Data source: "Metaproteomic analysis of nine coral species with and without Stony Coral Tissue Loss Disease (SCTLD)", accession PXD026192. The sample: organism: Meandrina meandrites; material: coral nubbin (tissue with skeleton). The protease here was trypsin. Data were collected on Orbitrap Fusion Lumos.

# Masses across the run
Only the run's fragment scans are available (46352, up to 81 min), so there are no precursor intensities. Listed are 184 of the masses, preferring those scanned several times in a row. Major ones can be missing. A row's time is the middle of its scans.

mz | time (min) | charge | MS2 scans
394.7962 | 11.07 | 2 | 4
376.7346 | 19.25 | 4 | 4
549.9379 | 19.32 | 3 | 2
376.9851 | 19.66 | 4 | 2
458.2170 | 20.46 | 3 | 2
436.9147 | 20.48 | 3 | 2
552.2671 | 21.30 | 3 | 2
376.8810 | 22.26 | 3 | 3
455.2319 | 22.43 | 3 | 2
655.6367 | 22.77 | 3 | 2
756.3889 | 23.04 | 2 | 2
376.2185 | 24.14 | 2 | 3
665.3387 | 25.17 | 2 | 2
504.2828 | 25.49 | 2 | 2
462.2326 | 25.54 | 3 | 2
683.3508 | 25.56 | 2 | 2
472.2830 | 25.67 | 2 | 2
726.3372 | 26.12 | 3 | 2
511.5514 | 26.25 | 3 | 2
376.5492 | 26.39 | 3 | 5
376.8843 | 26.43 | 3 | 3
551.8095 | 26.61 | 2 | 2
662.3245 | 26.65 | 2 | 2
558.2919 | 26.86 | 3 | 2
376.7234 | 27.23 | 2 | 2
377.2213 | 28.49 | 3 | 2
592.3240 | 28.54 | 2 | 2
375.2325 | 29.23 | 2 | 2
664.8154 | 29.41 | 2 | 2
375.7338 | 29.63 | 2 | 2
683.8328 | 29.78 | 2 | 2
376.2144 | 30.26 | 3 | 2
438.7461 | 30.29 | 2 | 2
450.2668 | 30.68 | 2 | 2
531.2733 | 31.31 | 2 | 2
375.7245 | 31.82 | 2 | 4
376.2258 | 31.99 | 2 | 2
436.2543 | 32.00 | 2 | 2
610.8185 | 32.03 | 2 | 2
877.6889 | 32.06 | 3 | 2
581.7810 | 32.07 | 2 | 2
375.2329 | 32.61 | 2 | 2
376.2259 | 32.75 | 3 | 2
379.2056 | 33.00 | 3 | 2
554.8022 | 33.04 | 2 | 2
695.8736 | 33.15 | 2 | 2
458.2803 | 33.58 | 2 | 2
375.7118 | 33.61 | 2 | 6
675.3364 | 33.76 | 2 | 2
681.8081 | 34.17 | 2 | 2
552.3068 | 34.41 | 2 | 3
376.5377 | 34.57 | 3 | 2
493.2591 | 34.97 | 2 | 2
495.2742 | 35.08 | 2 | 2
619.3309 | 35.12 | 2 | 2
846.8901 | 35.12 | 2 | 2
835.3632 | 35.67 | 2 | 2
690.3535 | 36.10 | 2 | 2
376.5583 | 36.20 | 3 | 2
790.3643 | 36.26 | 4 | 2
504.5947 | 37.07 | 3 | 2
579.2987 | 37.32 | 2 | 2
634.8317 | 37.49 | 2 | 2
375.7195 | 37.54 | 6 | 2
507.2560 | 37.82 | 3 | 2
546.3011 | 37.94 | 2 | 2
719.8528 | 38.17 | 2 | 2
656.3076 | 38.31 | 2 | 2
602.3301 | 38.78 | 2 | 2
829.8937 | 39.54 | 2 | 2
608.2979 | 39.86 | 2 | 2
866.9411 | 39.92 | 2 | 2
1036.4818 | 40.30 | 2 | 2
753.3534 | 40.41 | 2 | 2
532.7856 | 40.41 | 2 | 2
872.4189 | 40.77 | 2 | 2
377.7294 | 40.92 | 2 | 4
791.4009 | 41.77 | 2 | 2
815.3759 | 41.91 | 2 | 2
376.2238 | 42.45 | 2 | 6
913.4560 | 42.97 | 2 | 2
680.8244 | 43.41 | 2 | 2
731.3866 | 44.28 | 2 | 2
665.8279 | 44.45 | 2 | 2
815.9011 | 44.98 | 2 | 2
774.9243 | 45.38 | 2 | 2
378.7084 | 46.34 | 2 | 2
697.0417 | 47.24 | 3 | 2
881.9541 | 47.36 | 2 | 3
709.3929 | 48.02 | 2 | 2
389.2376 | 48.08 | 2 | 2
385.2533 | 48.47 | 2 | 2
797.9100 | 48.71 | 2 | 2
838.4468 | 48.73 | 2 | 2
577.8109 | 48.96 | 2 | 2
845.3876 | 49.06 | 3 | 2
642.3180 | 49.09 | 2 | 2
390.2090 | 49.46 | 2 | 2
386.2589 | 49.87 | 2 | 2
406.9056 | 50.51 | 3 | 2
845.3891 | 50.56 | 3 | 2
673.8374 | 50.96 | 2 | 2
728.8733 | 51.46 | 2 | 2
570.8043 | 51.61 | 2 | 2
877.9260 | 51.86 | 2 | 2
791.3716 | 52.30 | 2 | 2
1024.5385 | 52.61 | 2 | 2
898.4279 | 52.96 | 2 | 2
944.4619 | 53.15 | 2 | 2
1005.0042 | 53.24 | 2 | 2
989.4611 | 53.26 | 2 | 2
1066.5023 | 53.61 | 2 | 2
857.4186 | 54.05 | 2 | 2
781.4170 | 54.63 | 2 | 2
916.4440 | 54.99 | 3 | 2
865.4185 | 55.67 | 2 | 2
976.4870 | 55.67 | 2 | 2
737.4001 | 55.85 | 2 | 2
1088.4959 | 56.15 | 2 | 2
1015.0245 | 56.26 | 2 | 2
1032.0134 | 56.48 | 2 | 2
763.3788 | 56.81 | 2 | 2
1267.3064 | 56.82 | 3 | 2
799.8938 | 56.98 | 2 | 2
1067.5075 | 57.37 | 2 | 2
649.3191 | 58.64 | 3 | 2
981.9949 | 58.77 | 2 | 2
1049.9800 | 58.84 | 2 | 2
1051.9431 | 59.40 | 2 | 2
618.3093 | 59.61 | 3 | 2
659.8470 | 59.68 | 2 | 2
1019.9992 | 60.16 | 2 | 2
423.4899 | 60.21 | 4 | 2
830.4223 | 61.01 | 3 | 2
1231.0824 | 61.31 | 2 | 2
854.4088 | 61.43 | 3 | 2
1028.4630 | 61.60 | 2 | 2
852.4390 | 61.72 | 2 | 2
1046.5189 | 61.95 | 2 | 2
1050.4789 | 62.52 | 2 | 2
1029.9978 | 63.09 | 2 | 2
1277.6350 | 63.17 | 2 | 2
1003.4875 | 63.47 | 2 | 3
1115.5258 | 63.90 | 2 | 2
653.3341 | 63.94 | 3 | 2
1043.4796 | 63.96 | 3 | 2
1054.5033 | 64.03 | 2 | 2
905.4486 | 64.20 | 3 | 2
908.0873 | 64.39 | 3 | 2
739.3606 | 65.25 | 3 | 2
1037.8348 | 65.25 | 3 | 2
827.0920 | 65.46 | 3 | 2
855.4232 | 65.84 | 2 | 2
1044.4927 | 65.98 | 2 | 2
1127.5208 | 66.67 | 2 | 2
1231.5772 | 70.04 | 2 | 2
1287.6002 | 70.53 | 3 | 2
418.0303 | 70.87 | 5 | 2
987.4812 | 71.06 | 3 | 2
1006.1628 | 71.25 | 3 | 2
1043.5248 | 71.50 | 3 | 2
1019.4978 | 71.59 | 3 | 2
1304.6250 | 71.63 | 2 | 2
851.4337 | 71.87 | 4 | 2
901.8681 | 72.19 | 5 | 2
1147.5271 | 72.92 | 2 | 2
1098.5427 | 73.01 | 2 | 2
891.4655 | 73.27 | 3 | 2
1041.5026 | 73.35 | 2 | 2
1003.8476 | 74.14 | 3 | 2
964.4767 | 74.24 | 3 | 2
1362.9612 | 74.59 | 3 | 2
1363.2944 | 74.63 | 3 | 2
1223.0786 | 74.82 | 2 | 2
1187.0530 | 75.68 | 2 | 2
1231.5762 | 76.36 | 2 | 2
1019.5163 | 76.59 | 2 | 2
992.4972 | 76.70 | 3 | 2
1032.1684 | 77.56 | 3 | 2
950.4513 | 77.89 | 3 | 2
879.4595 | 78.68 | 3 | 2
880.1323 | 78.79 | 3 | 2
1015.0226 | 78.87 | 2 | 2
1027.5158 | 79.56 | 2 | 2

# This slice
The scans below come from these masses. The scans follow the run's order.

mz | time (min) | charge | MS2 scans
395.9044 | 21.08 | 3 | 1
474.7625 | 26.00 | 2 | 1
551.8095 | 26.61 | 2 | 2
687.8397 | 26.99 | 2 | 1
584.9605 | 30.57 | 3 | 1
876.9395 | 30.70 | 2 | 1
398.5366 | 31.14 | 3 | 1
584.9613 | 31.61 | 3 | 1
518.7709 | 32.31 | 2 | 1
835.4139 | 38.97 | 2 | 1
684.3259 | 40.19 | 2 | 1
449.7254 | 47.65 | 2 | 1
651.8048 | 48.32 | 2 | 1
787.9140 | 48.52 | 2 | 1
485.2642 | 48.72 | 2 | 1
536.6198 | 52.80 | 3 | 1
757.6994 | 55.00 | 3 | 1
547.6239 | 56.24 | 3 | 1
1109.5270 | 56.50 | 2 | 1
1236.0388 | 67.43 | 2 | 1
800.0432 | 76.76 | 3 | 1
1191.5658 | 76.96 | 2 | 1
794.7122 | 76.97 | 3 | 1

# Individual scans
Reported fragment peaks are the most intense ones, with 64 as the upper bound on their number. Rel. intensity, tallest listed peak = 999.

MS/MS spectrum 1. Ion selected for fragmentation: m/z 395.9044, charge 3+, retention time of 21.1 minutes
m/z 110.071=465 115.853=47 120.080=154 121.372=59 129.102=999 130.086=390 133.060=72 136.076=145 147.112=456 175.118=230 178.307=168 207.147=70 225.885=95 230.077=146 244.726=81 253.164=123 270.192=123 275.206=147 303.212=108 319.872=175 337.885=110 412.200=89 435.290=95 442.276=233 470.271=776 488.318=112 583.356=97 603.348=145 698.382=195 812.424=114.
First choice: LRAEIDNVKK
Reliability: 98%
Other candidates: none
Matched peaks: 129.102 -> y1-H2O | 130.086 -> y1-NH3 | 147.112 -> y1 | 230.077 -> internal-DN | 253.164 -> b2-NH3 | 270.192 -> b2 | 275.206 -> y2 | 442.276 -> a4 | 470.271 -> b4 | 488.318 -> y4 | 583.356 -> b5 | 603.348 -> y5 | 698.382 -> b6 | 812.424 -> b7

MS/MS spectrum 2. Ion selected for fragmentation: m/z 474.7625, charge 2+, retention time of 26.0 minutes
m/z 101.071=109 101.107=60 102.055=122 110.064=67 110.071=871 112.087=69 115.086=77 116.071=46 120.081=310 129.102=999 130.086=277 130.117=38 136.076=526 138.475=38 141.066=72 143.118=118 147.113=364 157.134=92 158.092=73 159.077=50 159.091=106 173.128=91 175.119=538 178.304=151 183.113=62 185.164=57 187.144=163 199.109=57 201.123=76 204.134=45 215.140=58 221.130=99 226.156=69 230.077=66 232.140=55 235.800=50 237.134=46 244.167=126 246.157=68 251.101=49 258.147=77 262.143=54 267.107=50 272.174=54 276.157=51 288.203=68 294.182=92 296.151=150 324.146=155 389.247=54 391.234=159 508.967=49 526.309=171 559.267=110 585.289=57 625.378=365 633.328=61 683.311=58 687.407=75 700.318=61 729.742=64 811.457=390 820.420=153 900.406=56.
First choice: none found

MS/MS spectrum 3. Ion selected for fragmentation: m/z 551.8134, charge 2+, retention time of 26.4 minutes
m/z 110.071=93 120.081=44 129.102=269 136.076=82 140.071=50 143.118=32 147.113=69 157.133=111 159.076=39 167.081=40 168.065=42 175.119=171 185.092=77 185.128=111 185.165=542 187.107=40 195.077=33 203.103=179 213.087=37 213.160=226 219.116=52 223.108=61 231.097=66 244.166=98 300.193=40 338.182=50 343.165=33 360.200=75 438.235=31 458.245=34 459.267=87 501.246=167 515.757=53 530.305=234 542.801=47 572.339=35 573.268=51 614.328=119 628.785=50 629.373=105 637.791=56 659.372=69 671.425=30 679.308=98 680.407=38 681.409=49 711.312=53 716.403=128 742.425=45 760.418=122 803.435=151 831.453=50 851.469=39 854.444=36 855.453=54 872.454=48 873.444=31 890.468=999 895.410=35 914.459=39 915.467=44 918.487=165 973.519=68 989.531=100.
First choice: LVSSSVAVANR
Reliability: 99%
Other candidates: none
Matched peaks: 175.119 -> y1 | 185.165 -> a2 | 187.107 -> internal-VS | 213.160 -> b2 | 300.193 -> b3 | 360.200 -> y3 | 459.267 -> y4 | 530.305 -> y5 | 629.373 -> y6 | 716.403 -> y7 | 803.435 -> y8 | 872.454 -> y9-H2O | 873.444 -> y9-NH3 | 890.468 -> y9 | 989.531 -> y10

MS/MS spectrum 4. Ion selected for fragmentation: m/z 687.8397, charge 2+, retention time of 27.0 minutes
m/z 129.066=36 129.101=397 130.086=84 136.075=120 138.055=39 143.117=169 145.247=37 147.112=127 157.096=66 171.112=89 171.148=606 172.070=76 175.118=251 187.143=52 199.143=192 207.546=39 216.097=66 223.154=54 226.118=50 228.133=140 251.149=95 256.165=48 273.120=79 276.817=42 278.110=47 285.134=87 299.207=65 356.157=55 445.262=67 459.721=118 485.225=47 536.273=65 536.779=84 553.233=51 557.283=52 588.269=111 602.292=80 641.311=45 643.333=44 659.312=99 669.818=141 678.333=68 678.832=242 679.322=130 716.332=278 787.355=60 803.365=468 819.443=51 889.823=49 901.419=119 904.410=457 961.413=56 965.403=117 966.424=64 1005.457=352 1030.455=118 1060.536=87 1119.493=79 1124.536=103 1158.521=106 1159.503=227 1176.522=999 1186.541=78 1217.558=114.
First choice: VVGNTTSGAYSYR
Reliability: 99%
Other candidates: none
Matched peaks: 129.066 -> internal-GA | 129.101 -> internal-VG-CO | 136.075 -> Imm-Y | 157.096 -> internal-VG | 171.148 -> a2 | 172.070 -> internal-GN | 175.118 -> y1 | 199.143 -> b2 | 216.097 -> internal-NT | 256.165 -> b3 | 273.120 -> internal-GNT | 588.269 -> y4 | 659.312 -> y5 | 678.832 -> precursor-H2O²⁺ | 679.322 -> precursor-NH3²⁺ | 716.332 -> y6 | 803.365 -> y7 | 904.410 -> y8 | 1005.457 -> y9 | 1119.493 -> y10 | 1158.521 -> y11-H2O | 1159.503 -> y11-NH3 | 1176.522 -> y11

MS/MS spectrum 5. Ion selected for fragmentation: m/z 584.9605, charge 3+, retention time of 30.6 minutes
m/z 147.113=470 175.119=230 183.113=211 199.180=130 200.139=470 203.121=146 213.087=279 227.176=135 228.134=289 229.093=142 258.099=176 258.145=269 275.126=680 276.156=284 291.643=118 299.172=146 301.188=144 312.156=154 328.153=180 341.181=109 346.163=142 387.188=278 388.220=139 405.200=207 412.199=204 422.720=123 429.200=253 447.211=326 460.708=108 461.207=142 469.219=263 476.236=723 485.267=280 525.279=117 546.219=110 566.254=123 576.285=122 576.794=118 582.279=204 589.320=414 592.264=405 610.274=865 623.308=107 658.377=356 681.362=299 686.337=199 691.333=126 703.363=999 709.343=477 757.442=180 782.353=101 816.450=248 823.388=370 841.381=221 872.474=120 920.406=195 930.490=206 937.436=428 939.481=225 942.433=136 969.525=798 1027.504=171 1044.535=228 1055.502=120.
First choice: no confident match

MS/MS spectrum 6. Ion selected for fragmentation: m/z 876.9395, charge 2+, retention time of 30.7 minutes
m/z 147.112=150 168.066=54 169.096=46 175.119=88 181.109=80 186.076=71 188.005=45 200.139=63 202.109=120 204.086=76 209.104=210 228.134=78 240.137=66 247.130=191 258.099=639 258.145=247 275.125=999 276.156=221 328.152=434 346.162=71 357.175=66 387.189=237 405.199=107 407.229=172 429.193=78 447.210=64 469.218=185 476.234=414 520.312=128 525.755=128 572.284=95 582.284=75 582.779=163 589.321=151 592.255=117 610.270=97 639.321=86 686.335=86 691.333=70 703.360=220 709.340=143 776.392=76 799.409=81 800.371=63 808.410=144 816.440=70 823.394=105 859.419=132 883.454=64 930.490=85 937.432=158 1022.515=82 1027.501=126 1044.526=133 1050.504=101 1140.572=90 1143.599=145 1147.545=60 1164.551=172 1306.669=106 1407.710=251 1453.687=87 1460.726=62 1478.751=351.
First choice: no reliable match

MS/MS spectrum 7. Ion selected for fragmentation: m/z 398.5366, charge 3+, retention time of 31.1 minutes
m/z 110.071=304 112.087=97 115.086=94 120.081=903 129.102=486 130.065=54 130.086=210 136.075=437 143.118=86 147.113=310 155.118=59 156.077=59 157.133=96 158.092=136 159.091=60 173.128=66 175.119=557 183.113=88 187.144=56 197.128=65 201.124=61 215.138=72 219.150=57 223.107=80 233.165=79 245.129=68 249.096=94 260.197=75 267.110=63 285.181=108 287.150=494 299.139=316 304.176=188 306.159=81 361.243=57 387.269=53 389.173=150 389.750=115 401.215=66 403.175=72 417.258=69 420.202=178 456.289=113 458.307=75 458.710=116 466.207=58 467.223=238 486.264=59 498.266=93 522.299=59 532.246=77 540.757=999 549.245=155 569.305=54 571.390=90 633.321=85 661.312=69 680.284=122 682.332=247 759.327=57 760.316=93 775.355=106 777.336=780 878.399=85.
First choice: LFRPMENMR
Reliability: 99%
Other candidates: none
Matched peaks: 112.087 -> Imm-R-NH3 | 120.081 -> Imm-F | 158.092 -> y1-NH3 | 175.119 -> y1 | 233.165 -> a2 | 304.176 -> internal-FR | 306.159 -> y2 | 389.173 -> y6²⁺ | 403.175 -> y3-NH3 | 417.258 -> b3 | 420.202 -> y3 | 458.710 -> y7-NH3²⁺ | 467.223 -> y7²⁺ | 532.246 -> y8-NH3²⁺ | 540.757 -> y8²⁺ | 549.245 -> y4 | 680.284 -> y5 | 759.327 -> y6-H2O | 760.316 -> y6-NH3 | 777.336 -> y6

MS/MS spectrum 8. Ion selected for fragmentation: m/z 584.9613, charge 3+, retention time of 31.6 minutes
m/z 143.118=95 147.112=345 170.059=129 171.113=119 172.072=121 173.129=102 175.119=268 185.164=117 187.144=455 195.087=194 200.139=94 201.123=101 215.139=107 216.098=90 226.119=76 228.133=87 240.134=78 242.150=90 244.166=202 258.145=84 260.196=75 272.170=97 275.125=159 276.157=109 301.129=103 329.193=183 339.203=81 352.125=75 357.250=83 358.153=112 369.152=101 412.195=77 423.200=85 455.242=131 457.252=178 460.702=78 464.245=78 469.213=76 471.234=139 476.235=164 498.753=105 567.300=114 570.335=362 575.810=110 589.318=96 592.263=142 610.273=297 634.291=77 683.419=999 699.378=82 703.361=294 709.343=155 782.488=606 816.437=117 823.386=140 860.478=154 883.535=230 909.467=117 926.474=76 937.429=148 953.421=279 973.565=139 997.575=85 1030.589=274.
First choice: HHATYVNNLNVAE(+14.02)EK
Reliability: 45%
Other candidates: none
Matched peaks: 147.112 -> y1 | 258.145 -> y2-H2O | 275.125 -> b2 | 276.157 -> y2 | 412.195 -> b7²⁺ | 460.702 -> b8-NH3²⁺ | 469.213 -> b8²⁺ | 589.318 -> y5 | 592.263 -> b5-H2O | 610.273 -> b5 | 703.361 -> y6 | 709.343 -> b6 | 816.437 -> y7 | 823.386 -> b7 | 937.429 -> b8

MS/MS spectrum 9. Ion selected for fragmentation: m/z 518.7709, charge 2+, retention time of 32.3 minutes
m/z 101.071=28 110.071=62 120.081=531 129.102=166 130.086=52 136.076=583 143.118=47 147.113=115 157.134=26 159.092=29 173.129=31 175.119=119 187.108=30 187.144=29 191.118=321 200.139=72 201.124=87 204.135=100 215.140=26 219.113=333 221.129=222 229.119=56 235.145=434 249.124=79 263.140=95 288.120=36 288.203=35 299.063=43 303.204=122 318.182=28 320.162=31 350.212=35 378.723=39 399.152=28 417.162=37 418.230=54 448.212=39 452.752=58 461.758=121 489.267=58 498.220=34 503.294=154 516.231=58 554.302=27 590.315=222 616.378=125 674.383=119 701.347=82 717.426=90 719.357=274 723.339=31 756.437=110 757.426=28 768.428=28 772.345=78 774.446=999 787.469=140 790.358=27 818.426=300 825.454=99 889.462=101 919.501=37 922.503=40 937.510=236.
First choice: FAVETADVGK
Reliability: 99%
Other candidates: none
Matched peaks: 120.081 -> Imm-F | 129.102 -> y1-H2O | 130.086 -> y1-NH3 | 147.113 -> y1 | 187.108 -> y2-NH3 | 191.118 -> a2 | 204.135 -> y2 | 219.113 -> b2 | 288.120 -> internal-TAD | 303.204 -> y3 | 318.182 -> b3 | 417.162 -> internal-ETAD | 418.230 -> y4 | 489.267 -> y5 | 590.315 -> y6 | 701.347 -> y7-H2O | 719.357 -> y7 | 818.426 -> y8 | 889.462 -> y9

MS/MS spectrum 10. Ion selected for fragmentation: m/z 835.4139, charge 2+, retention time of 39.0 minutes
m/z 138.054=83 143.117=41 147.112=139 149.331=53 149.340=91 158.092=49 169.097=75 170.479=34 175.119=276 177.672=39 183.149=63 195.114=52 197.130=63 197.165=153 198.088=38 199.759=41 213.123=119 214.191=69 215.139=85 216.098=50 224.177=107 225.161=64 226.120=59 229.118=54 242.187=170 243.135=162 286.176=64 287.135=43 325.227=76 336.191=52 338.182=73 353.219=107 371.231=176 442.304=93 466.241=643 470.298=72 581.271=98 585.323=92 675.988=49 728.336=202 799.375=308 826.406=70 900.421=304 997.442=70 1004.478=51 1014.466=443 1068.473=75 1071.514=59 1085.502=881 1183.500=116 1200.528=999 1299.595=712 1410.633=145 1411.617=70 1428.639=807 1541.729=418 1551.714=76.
First choice: KLEVDANTAFDQYR
Reliability: 99%
Other candidates: none
Matched peaks: 158.092 -> y1-NH3 | 175.119 -> y1 | 198.088 -> internal-NT-H2O | 214.191 -> a2 | 215.139 -> internal-LE-CO | 216.098 -> internal-NT | 224.177 -> b2-H2O | 225.161 -> b2-NH3 | 229.118 -> internal-EV | 242.187 -> b2 | 243.135 -> internal-LE | 287.135 -> internal-ANT | 338.182 -> y2 | 353.219 -> b3-H2O | 371.231 -> b3 | 442.304 -> a4 | 466.241 -> y3 | 470.298 -> b4 | 581.271 -> y4 | 585.323 -> b5 | 728.336 -> y5 | 799.375 -> y6 | 826.406 -> precursor-H2O²⁺ | 900.421 -> y7 | 997.442 -> y8-NH3 | 1014.466 -> y8 | 1068.473 -> y9-NH3 | 1085.502 -> y9 | 1183.500 -> y10-NH3 | 1200.528 -> y10 | 1299.595 -> y11 | 1410.633 -> y12-H2O | 1411.617 -> y12-NH3 | 1428.639 -> y12 | 1541.729 -> y13

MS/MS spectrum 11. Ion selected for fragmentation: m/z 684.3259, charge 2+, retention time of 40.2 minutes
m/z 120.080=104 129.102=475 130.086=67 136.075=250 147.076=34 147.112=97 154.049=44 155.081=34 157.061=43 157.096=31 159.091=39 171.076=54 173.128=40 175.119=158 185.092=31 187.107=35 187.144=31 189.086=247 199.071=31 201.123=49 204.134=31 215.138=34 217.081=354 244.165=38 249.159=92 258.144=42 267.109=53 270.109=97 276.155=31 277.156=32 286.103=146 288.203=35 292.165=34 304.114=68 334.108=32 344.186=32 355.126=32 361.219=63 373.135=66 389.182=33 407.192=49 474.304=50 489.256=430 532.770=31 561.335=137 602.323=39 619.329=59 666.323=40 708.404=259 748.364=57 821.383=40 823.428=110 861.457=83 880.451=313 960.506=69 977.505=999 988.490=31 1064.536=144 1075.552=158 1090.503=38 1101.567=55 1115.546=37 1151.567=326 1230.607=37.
First choice: SESSPGDFSLSVR
Reliability: 99%
Other candidates: none
Matched peaks: 120.080 -> Imm-F | 155.081 -> internal-PG | 157.096 -> internal-SP-CO | 173.128 -> internal-SL-CO | 175.119 -> y1 | 185.092 -> internal-SP | 187.107 -> internal-SV | 189.086 -> a2 | 199.071 -> b2-H2O | 201.123 -> internal-SL | 217.081 -> b2 | 270.109 -> internal-PGD | 286.103 -> b3-H2O | 304.114 -> b3 | 361.219 -> y3 | 373.135 -> b4-H2O | 474.304 -> y4 | 489.256 -> y9²⁺ | 532.770 -> y10²⁺ | 561.335 -> y5 | 708.404 -> y6 | 823.428 -> y7 | 880.451 -> y8 | 977.505 -> y9 | 1064.536 -> y10 | 1151.567 -> y11

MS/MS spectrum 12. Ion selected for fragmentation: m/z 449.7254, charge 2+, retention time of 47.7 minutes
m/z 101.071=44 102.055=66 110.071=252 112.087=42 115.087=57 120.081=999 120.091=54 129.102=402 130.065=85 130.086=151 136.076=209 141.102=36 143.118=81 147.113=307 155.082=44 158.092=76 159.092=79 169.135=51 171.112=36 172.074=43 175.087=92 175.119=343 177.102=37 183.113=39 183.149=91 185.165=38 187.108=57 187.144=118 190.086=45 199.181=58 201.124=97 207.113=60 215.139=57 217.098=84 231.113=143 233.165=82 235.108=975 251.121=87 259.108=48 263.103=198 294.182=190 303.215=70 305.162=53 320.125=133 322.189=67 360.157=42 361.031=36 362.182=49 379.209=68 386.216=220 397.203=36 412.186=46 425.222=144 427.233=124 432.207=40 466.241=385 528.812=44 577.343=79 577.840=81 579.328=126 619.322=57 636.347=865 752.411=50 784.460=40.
First choice: DFGISGFR
Reliability: 50%
Other candidates: DFGLSGFR (confidence 50%)
The sequence fits with Ile and with Leu.
Matched peaks (best match): 112.087 -> Imm-R-NH3 | 120.081 -> Imm-F | 143.118 -> internal-GI-CO | 158.092 -> y1-NH3 | 171.112 -> internal-GI | 175.119 -> y1 | 183.113 -> internal-IS-H2O | 201.124 -> internal-IS | 235.108 -> a2 | 263.103 -> b2 | 305.162 -> y2-NH3 | 320.125 -> b3 | 322.189 -> y2 | 362.182 -> y3-NH3 | 379.209 -> y3 | 466.241 -> y4 | 579.328 -> y5 | 619.322 -> y6-NH3 | 636.347 -> y6

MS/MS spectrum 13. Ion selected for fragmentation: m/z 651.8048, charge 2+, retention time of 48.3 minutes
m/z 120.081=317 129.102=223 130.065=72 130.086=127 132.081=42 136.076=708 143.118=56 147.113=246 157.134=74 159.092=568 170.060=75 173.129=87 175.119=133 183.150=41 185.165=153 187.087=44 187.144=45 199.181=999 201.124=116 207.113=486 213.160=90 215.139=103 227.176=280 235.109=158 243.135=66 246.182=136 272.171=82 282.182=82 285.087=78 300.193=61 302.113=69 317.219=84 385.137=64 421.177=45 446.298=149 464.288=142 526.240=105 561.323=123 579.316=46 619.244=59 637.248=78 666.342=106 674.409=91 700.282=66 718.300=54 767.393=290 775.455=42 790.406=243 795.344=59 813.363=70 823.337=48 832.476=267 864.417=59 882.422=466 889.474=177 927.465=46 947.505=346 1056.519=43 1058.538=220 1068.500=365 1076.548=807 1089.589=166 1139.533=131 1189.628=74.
First choice: YAWDTSDFAVK
Reliability: 99%
Other candidates: none
Matched peaks: 120.081 -> Imm-F | 129.102 -> y1-H2O | 130.086 -> y1-NH3 | 136.076 -> Imm-Y | 147.113 -> y1 | 159.092 -> Imm-W | 207.113 -> a2 | 235.109 -> b2 | 246.182 -> y2 | 300.193 -> y3-NH3 | 302.113 -> internal-WD | 317.219 -> y3 | 464.288 -> y4 | 526.240 -> y9-NH3²⁺ | 579.316 -> y5 | 666.342 -> y6 | 767.393 -> y7 | 864.417 -> y8-H2O | 882.422 -> y8 | 1068.500 -> y9 | 1139.533 -> y10

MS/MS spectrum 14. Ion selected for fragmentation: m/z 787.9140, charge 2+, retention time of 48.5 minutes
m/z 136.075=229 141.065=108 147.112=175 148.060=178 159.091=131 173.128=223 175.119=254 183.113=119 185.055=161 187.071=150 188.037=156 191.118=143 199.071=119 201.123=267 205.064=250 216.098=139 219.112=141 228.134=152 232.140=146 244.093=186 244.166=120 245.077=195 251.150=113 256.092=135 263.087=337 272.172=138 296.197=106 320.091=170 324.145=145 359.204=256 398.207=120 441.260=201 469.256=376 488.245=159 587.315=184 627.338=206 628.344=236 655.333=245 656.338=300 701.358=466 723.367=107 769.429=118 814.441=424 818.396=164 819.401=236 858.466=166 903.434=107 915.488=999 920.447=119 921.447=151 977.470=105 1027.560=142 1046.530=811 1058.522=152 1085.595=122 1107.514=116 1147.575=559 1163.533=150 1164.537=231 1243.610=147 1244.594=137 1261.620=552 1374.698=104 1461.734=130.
First choice: ISLNTMTLNVESPR
Reliability: 99%
Other candidates: none
Matched peaks: 173.128 -> a2 | 175.119 -> y1 | 183.113 -> b2-H2O | 201.123 -> b2 | 216.098 -> internal-NT | 228.134 -> internal-LN | 272.172 -> y2 | 296.197 -> b3-H2O | 359.204 -> y3 | 488.245 -> y4 | 587.315 -> y5 | 701.358 -> y6 | 814.441 -> y7 | 915.488 -> y8 | 1046.530 -> y9 | 1147.575 -> y10 | 1243.610 -> y11-H2O | 1244.594 -> y11-NH3 | 1261.620 -> y11 | 1374.698 -> y12 | 1461.734 -> y13

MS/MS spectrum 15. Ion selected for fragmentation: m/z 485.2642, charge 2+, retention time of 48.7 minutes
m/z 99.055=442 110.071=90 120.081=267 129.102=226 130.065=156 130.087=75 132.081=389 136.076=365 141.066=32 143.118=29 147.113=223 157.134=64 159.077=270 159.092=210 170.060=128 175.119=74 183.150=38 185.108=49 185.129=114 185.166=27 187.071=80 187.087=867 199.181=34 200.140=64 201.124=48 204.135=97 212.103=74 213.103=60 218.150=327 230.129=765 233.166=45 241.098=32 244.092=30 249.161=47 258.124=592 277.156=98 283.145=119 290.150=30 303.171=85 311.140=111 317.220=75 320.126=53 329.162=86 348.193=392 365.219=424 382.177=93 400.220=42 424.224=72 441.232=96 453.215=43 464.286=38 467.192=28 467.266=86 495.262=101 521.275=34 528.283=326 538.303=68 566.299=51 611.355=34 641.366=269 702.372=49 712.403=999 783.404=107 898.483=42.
First choice: AWALYFAK
Reliability: 99%
Other candidates: none
Matched peaks: 120.081 -> Imm-F | 129.102 -> y1-H2O | 130.087 -> y1-NH3 | 136.076 -> Imm-Y | 147.113 -> y1 | 157.134 -> internal-AL-CO | 159.092 -> Imm-W | 185.129 -> internal-AL | 200.140 -> y2-H2O | 201.124 -> y2-NH3 | 218.150 -> y2 | 230.129 -> a2 | 249.161 -> internal-LY-CO | 258.124 -> b2 | 277.156 -> internal-LY | 283.145 -> internal-YF-CO | 311.140 -> internal-YF | 329.162 -> b3 | 348.193 -> y3-NH3 | 365.219 -> y3 | 382.177 -> internal-YFA | 424.224 -> internal-LYF | 441.232 -> y7-NH3²⁺ | 495.262 -> internal-ALYF | 528.283 -> y4 | 641.366 -> y5 | 712.403 -> y6 | 898.483 -> y7

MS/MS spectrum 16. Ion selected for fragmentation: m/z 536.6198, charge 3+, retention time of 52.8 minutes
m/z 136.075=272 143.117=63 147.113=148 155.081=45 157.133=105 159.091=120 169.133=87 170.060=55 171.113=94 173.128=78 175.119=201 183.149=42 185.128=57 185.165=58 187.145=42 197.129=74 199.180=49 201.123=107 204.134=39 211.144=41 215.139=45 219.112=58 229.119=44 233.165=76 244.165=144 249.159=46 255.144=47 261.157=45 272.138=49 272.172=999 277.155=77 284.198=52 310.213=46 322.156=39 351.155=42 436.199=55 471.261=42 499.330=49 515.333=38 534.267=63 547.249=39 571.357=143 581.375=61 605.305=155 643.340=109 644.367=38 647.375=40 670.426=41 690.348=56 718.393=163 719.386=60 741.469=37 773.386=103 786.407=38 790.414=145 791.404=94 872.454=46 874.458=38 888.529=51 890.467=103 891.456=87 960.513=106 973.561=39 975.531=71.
First choice: GLKDEFTVIAFDPR
Reliability: 99%
Other candidates: none
Matched peaks: 143.117 -> a2 | 157.133 -> internal-IA-CO | 171.113 -> b2 | 173.128 -> internal-TV-CO | 175.119 -> y1 | 185.128 -> internal-IA | 201.123 -> internal-TV | 219.112 -> internal-AF | 255.144 -> y2-NH3 | 272.138 -> b5²⁺ | 272.172 -> y2 | 284.198 -> internal-VIA | 534.267 -> y4 | 605.305 -> y5 | 690.348 -> b6 | 718.393 -> y6 | 773.386 -> b7-H2O | 791.404 -> b7 | 872.454 -> b8-H2O | 890.467 -> b8

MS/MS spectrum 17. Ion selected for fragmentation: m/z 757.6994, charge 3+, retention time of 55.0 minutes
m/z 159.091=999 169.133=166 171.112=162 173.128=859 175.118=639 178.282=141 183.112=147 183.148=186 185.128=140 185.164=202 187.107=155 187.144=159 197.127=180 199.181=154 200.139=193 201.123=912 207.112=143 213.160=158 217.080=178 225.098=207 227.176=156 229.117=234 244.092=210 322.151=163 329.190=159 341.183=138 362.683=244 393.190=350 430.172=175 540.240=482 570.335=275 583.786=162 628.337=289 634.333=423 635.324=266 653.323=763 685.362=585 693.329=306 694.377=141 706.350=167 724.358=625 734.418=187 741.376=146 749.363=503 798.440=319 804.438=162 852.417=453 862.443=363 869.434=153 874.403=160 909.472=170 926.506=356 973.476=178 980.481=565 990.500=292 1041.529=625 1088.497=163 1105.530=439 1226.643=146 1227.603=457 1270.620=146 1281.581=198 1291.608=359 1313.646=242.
First choice: HSTVDLAQQWDQLDQLAM(+15.99)R
Reliability: 99%
Other candidates: none
Matched peaks: 159.091 -> Imm-W | 173.128 -> internal-TV-CO | 175.118 -> y1 | 183.112 -> internal-TV-H2O | 185.128 -> internal-LA | 201.123 -> internal-TV | 225.098 -> b2 | 229.117 -> internal-DL | 244.092 -> internal-DQ | 322.151 -> y2 | 329.190 -> y3-CH4SO | 362.683 -> b7²⁺ | 393.190 -> y3 | 430.172 -> internal-QWD | 540.240 -> b5 | 570.335 -> y5-CH4SO | 583.786 -> b10²⁺ | 634.333 -> y5 | 653.323 -> b6 | 685.362 -> y6-CH4SO | 706.350 -> b7-H2O | 724.358 -> b7 | 749.363 -> y6 | 798.440 -> y7-CH4SO | 852.417 -> b8 | 862.443 -> y7 | 874.403 -> b15-H2O²⁺ | 926.506 -> y8-CH4SO | 973.476 -> y16²⁺ | 980.481 -> b9 | 990.500 -> y8 | 1041.529 -> y9-CH4SO | 1088.497 -> y9-NH3 | 1105.530 -> y9 | 1227.603 -> y10-CH4SO | 1281.581 -> b11 | 1291.608 -> y10

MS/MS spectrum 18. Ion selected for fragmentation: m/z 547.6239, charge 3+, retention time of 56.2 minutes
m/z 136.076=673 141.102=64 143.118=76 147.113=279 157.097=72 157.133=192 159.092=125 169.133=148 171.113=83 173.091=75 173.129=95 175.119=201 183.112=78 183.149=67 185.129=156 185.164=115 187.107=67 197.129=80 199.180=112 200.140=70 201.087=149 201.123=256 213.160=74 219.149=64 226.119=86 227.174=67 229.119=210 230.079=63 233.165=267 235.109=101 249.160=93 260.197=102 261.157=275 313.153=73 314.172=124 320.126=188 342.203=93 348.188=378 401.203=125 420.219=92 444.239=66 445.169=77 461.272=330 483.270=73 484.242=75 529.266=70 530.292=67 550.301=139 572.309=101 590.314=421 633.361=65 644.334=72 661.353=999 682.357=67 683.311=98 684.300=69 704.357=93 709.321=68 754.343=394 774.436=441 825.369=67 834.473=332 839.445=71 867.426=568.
First choice: YKEFDALLAELSNK
Reliability: 99%
Other candidates: none
Matched peaks: 136.076 -> Imm-Y | 147.113 -> y1 | 157.133 -> internal-AL-CO | 173.091 -> internal-AE-CO | 173.129 -> internal-LS-CO | 183.112 -> internal-LS-H2O | 185.129 -> internal-AL | 199.180 -> internal-LL-CO | 201.087 -> internal-AE | 201.123 -> internal-LS | 227.174 -> internal-LL | 261.157 -> y2 | 314.172 -> internal-LAE | 348.188 -> y3 | 401.203 -> internal-AELS | 461.272 -> y4 | 572.309 -> y5-H2O | 590.314 -> y5 | 661.353 -> y6 | 683.311 -> b5 | 754.343 -> b6 | 774.436 -> y7 | 867.426 -> b7

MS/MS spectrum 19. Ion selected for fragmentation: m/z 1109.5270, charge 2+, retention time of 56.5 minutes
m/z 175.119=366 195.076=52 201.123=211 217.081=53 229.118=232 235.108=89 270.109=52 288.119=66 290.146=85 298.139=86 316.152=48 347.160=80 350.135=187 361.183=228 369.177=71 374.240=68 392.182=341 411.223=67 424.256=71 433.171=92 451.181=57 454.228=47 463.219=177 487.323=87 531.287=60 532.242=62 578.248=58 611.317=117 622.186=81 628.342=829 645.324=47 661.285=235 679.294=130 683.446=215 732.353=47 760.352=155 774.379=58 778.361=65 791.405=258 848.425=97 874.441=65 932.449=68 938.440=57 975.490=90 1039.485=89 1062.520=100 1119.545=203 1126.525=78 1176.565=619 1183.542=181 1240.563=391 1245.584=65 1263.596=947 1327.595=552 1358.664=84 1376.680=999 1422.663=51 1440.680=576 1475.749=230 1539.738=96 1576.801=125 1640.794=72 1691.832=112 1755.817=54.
First choice: DLYAN(+0.98)TVLSGGSTM(+15.99)YPGIADR
Reliability: 99%
Other candidates: none
Matched peaks: 175.119 -> y1 | 201.123 -> a2 | 217.081 -> internal-N(+0.98)T | 229.118 -> b2 | 235.108 -> internal-YA | 270.109 -> internal-AN(+0.98)T-H2O | 288.119 -> internal-AN(+0.98)T | 290.146 -> y2 | 298.139 -> internal-N(+0.98)TV-H2O | 316.152 -> internal-N(+0.98)TV | 350.135 -> internal-YAN(+0.98) | 361.183 -> y3 | 392.182 -> b3 | 451.181 -> internal-YAN(+0.98)T | 454.228 -> internal-PGIAD | 463.219 -> b4 | 531.287 -> y5 | 578.248 -> b5 | 611.317 -> y6-NH3 | 628.342 -> y6 | 661.285 -> b6-H2O | 679.294 -> b6 | 760.352 -> b7-H2O | 774.379 -> y7-NH3 | 778.361 -> b7 | 791.405 -> y7 | 874.441 -> y8-CH4SO | 938.440 -> y8 | 975.490 -> y9-CH4SO | 1039.485 -> y9 | 1062.520 -> y10-CH4SO | 1119.545 -> y11-CH4SO | 1126.525 -> y10 | 1176.565 -> y12-CH4SO | 1183.542 -> y11 | 1240.563 -> y12 | 1263.596 -> y13-CH4SO | 1327.595 -> y13 | 1376.680 -> y14-CH4SO | 1422.663 -> y14-H2O | 1440.680 -> y14 | 1475.749 -> y15-CH4SO | 1539.738 -> y15 | 1576.801 -> y16-CH4SO | 1640.794 -> y16 | 1691.832 -> y17-CH4SO | 1755.817 -> y17

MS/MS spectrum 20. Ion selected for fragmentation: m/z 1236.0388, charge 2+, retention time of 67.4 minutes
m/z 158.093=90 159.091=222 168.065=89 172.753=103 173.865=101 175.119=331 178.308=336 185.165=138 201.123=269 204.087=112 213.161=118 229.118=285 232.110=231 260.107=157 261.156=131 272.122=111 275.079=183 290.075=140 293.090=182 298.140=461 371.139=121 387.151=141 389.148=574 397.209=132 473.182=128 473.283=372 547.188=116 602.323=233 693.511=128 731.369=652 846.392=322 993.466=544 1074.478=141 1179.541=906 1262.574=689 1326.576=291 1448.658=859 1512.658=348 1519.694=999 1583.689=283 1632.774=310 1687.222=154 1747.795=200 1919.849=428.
First choice: VEC(+57.02)VGDDIAWM(+15.99)WFDEEGQLR
Reliability: 99%
Other candidates: none
Matched peaks: 158.093 -> y1-NH3 | 159.091 -> Imm-W | 175.119 -> y1 | 201.123 -> a2 | 229.118 -> b2 | 232.110 -> internal-C(+57.02)V-CO | 260.107 -> internal-C(+57.02)V | 272.122 -> internal-VGD | 371.139 -> b3-H2O | 387.151 -> internal-VGDD | 389.148 -> b3 | 473.283 -> y4 | 602.323 -> y5 | 731.369 -> y6 | 846.392 -> y7 | 993.466 -> y8 | 1179.541 -> y9 | 1262.574 -> y10-CH4SO | 1326.576 -> y10 | 1448.658 -> y11-CH4SO | 1512.658 -> y11 | 1519.694 -> y12-CH4SO | 1583.689 -> y12 | 1632.774 -> y13-CH4SO | 1747.795 -> y14-CH4SO | 1919.849 -> y16-CH4SO

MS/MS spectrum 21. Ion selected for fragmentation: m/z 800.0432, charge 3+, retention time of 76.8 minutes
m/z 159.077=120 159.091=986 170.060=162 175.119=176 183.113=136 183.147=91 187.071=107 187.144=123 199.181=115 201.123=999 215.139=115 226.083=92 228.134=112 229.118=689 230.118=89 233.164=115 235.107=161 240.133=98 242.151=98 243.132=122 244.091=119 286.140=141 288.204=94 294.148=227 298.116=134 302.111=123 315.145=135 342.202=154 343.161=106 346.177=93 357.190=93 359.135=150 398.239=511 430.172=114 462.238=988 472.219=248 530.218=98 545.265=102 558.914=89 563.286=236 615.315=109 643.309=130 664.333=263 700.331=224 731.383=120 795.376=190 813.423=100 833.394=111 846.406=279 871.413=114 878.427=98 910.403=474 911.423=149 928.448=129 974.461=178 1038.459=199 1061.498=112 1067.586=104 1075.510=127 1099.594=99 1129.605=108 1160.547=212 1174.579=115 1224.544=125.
First choice: no peptide assigned

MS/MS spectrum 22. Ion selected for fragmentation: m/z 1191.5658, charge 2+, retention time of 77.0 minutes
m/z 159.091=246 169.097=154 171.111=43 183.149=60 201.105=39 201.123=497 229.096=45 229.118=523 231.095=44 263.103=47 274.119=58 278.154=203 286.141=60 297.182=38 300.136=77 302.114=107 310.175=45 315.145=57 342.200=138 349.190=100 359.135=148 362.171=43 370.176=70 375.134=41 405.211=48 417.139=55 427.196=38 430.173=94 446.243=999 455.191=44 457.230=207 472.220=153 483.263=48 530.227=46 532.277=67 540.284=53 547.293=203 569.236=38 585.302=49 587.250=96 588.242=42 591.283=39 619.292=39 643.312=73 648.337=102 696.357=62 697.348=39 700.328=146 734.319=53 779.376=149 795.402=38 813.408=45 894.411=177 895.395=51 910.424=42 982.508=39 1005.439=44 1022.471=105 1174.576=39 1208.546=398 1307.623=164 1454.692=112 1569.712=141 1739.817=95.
First choice: not identified

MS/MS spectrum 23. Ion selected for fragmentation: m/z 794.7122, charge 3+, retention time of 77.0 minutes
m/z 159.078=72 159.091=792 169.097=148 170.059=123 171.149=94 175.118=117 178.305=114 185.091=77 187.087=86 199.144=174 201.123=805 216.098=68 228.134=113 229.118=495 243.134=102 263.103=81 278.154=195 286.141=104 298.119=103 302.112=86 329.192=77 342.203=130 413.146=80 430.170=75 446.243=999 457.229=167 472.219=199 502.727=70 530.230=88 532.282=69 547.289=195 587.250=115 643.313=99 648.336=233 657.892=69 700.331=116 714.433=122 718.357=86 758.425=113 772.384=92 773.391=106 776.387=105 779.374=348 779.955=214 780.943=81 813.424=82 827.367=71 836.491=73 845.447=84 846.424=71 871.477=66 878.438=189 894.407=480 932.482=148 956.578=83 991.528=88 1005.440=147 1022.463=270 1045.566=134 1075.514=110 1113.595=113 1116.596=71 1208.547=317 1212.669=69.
First choice: none found

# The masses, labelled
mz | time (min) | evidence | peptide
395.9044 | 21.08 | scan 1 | LRAEIDNVKK
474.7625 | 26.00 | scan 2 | unlabelled
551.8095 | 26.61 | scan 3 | LVSSSVAVANR
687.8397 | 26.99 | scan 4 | VVGNTTSGAYSYR
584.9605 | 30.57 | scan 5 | unlabelled
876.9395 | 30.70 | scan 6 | unlabelled
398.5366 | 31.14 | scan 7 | LFRPMENMR
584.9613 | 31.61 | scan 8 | HHATYVNNLNVAE(+14.02)EK (only a guess)
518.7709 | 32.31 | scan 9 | FAVETADVGK
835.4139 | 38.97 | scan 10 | KLEVDANTAFDQYR
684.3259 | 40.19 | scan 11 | SESSPGDFSLSVR
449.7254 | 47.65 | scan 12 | DFGISGFR (I or L uncertain)
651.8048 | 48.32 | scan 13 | YAWDTSDFAVK
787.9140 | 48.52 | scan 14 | ISLNTMTLNVESPR
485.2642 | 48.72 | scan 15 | AWALYFAK
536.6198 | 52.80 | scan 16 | GLKDEFTVIAFDPR
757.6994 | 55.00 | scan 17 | HSTVDLAQQWDQLDQLAM(+15.99)R
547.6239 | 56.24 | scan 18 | YKEFDALLAELSNK
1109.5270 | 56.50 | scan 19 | DLYAN(+0.98)TVLSGGSTM(+15.99)YPGIADR
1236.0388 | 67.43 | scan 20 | VEC(+57.02)VGDDIAWM(+15.99)WFDEEGQLR
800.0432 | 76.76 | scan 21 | unlabelled
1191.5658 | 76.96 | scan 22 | unlabelled
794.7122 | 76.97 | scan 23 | unlabelled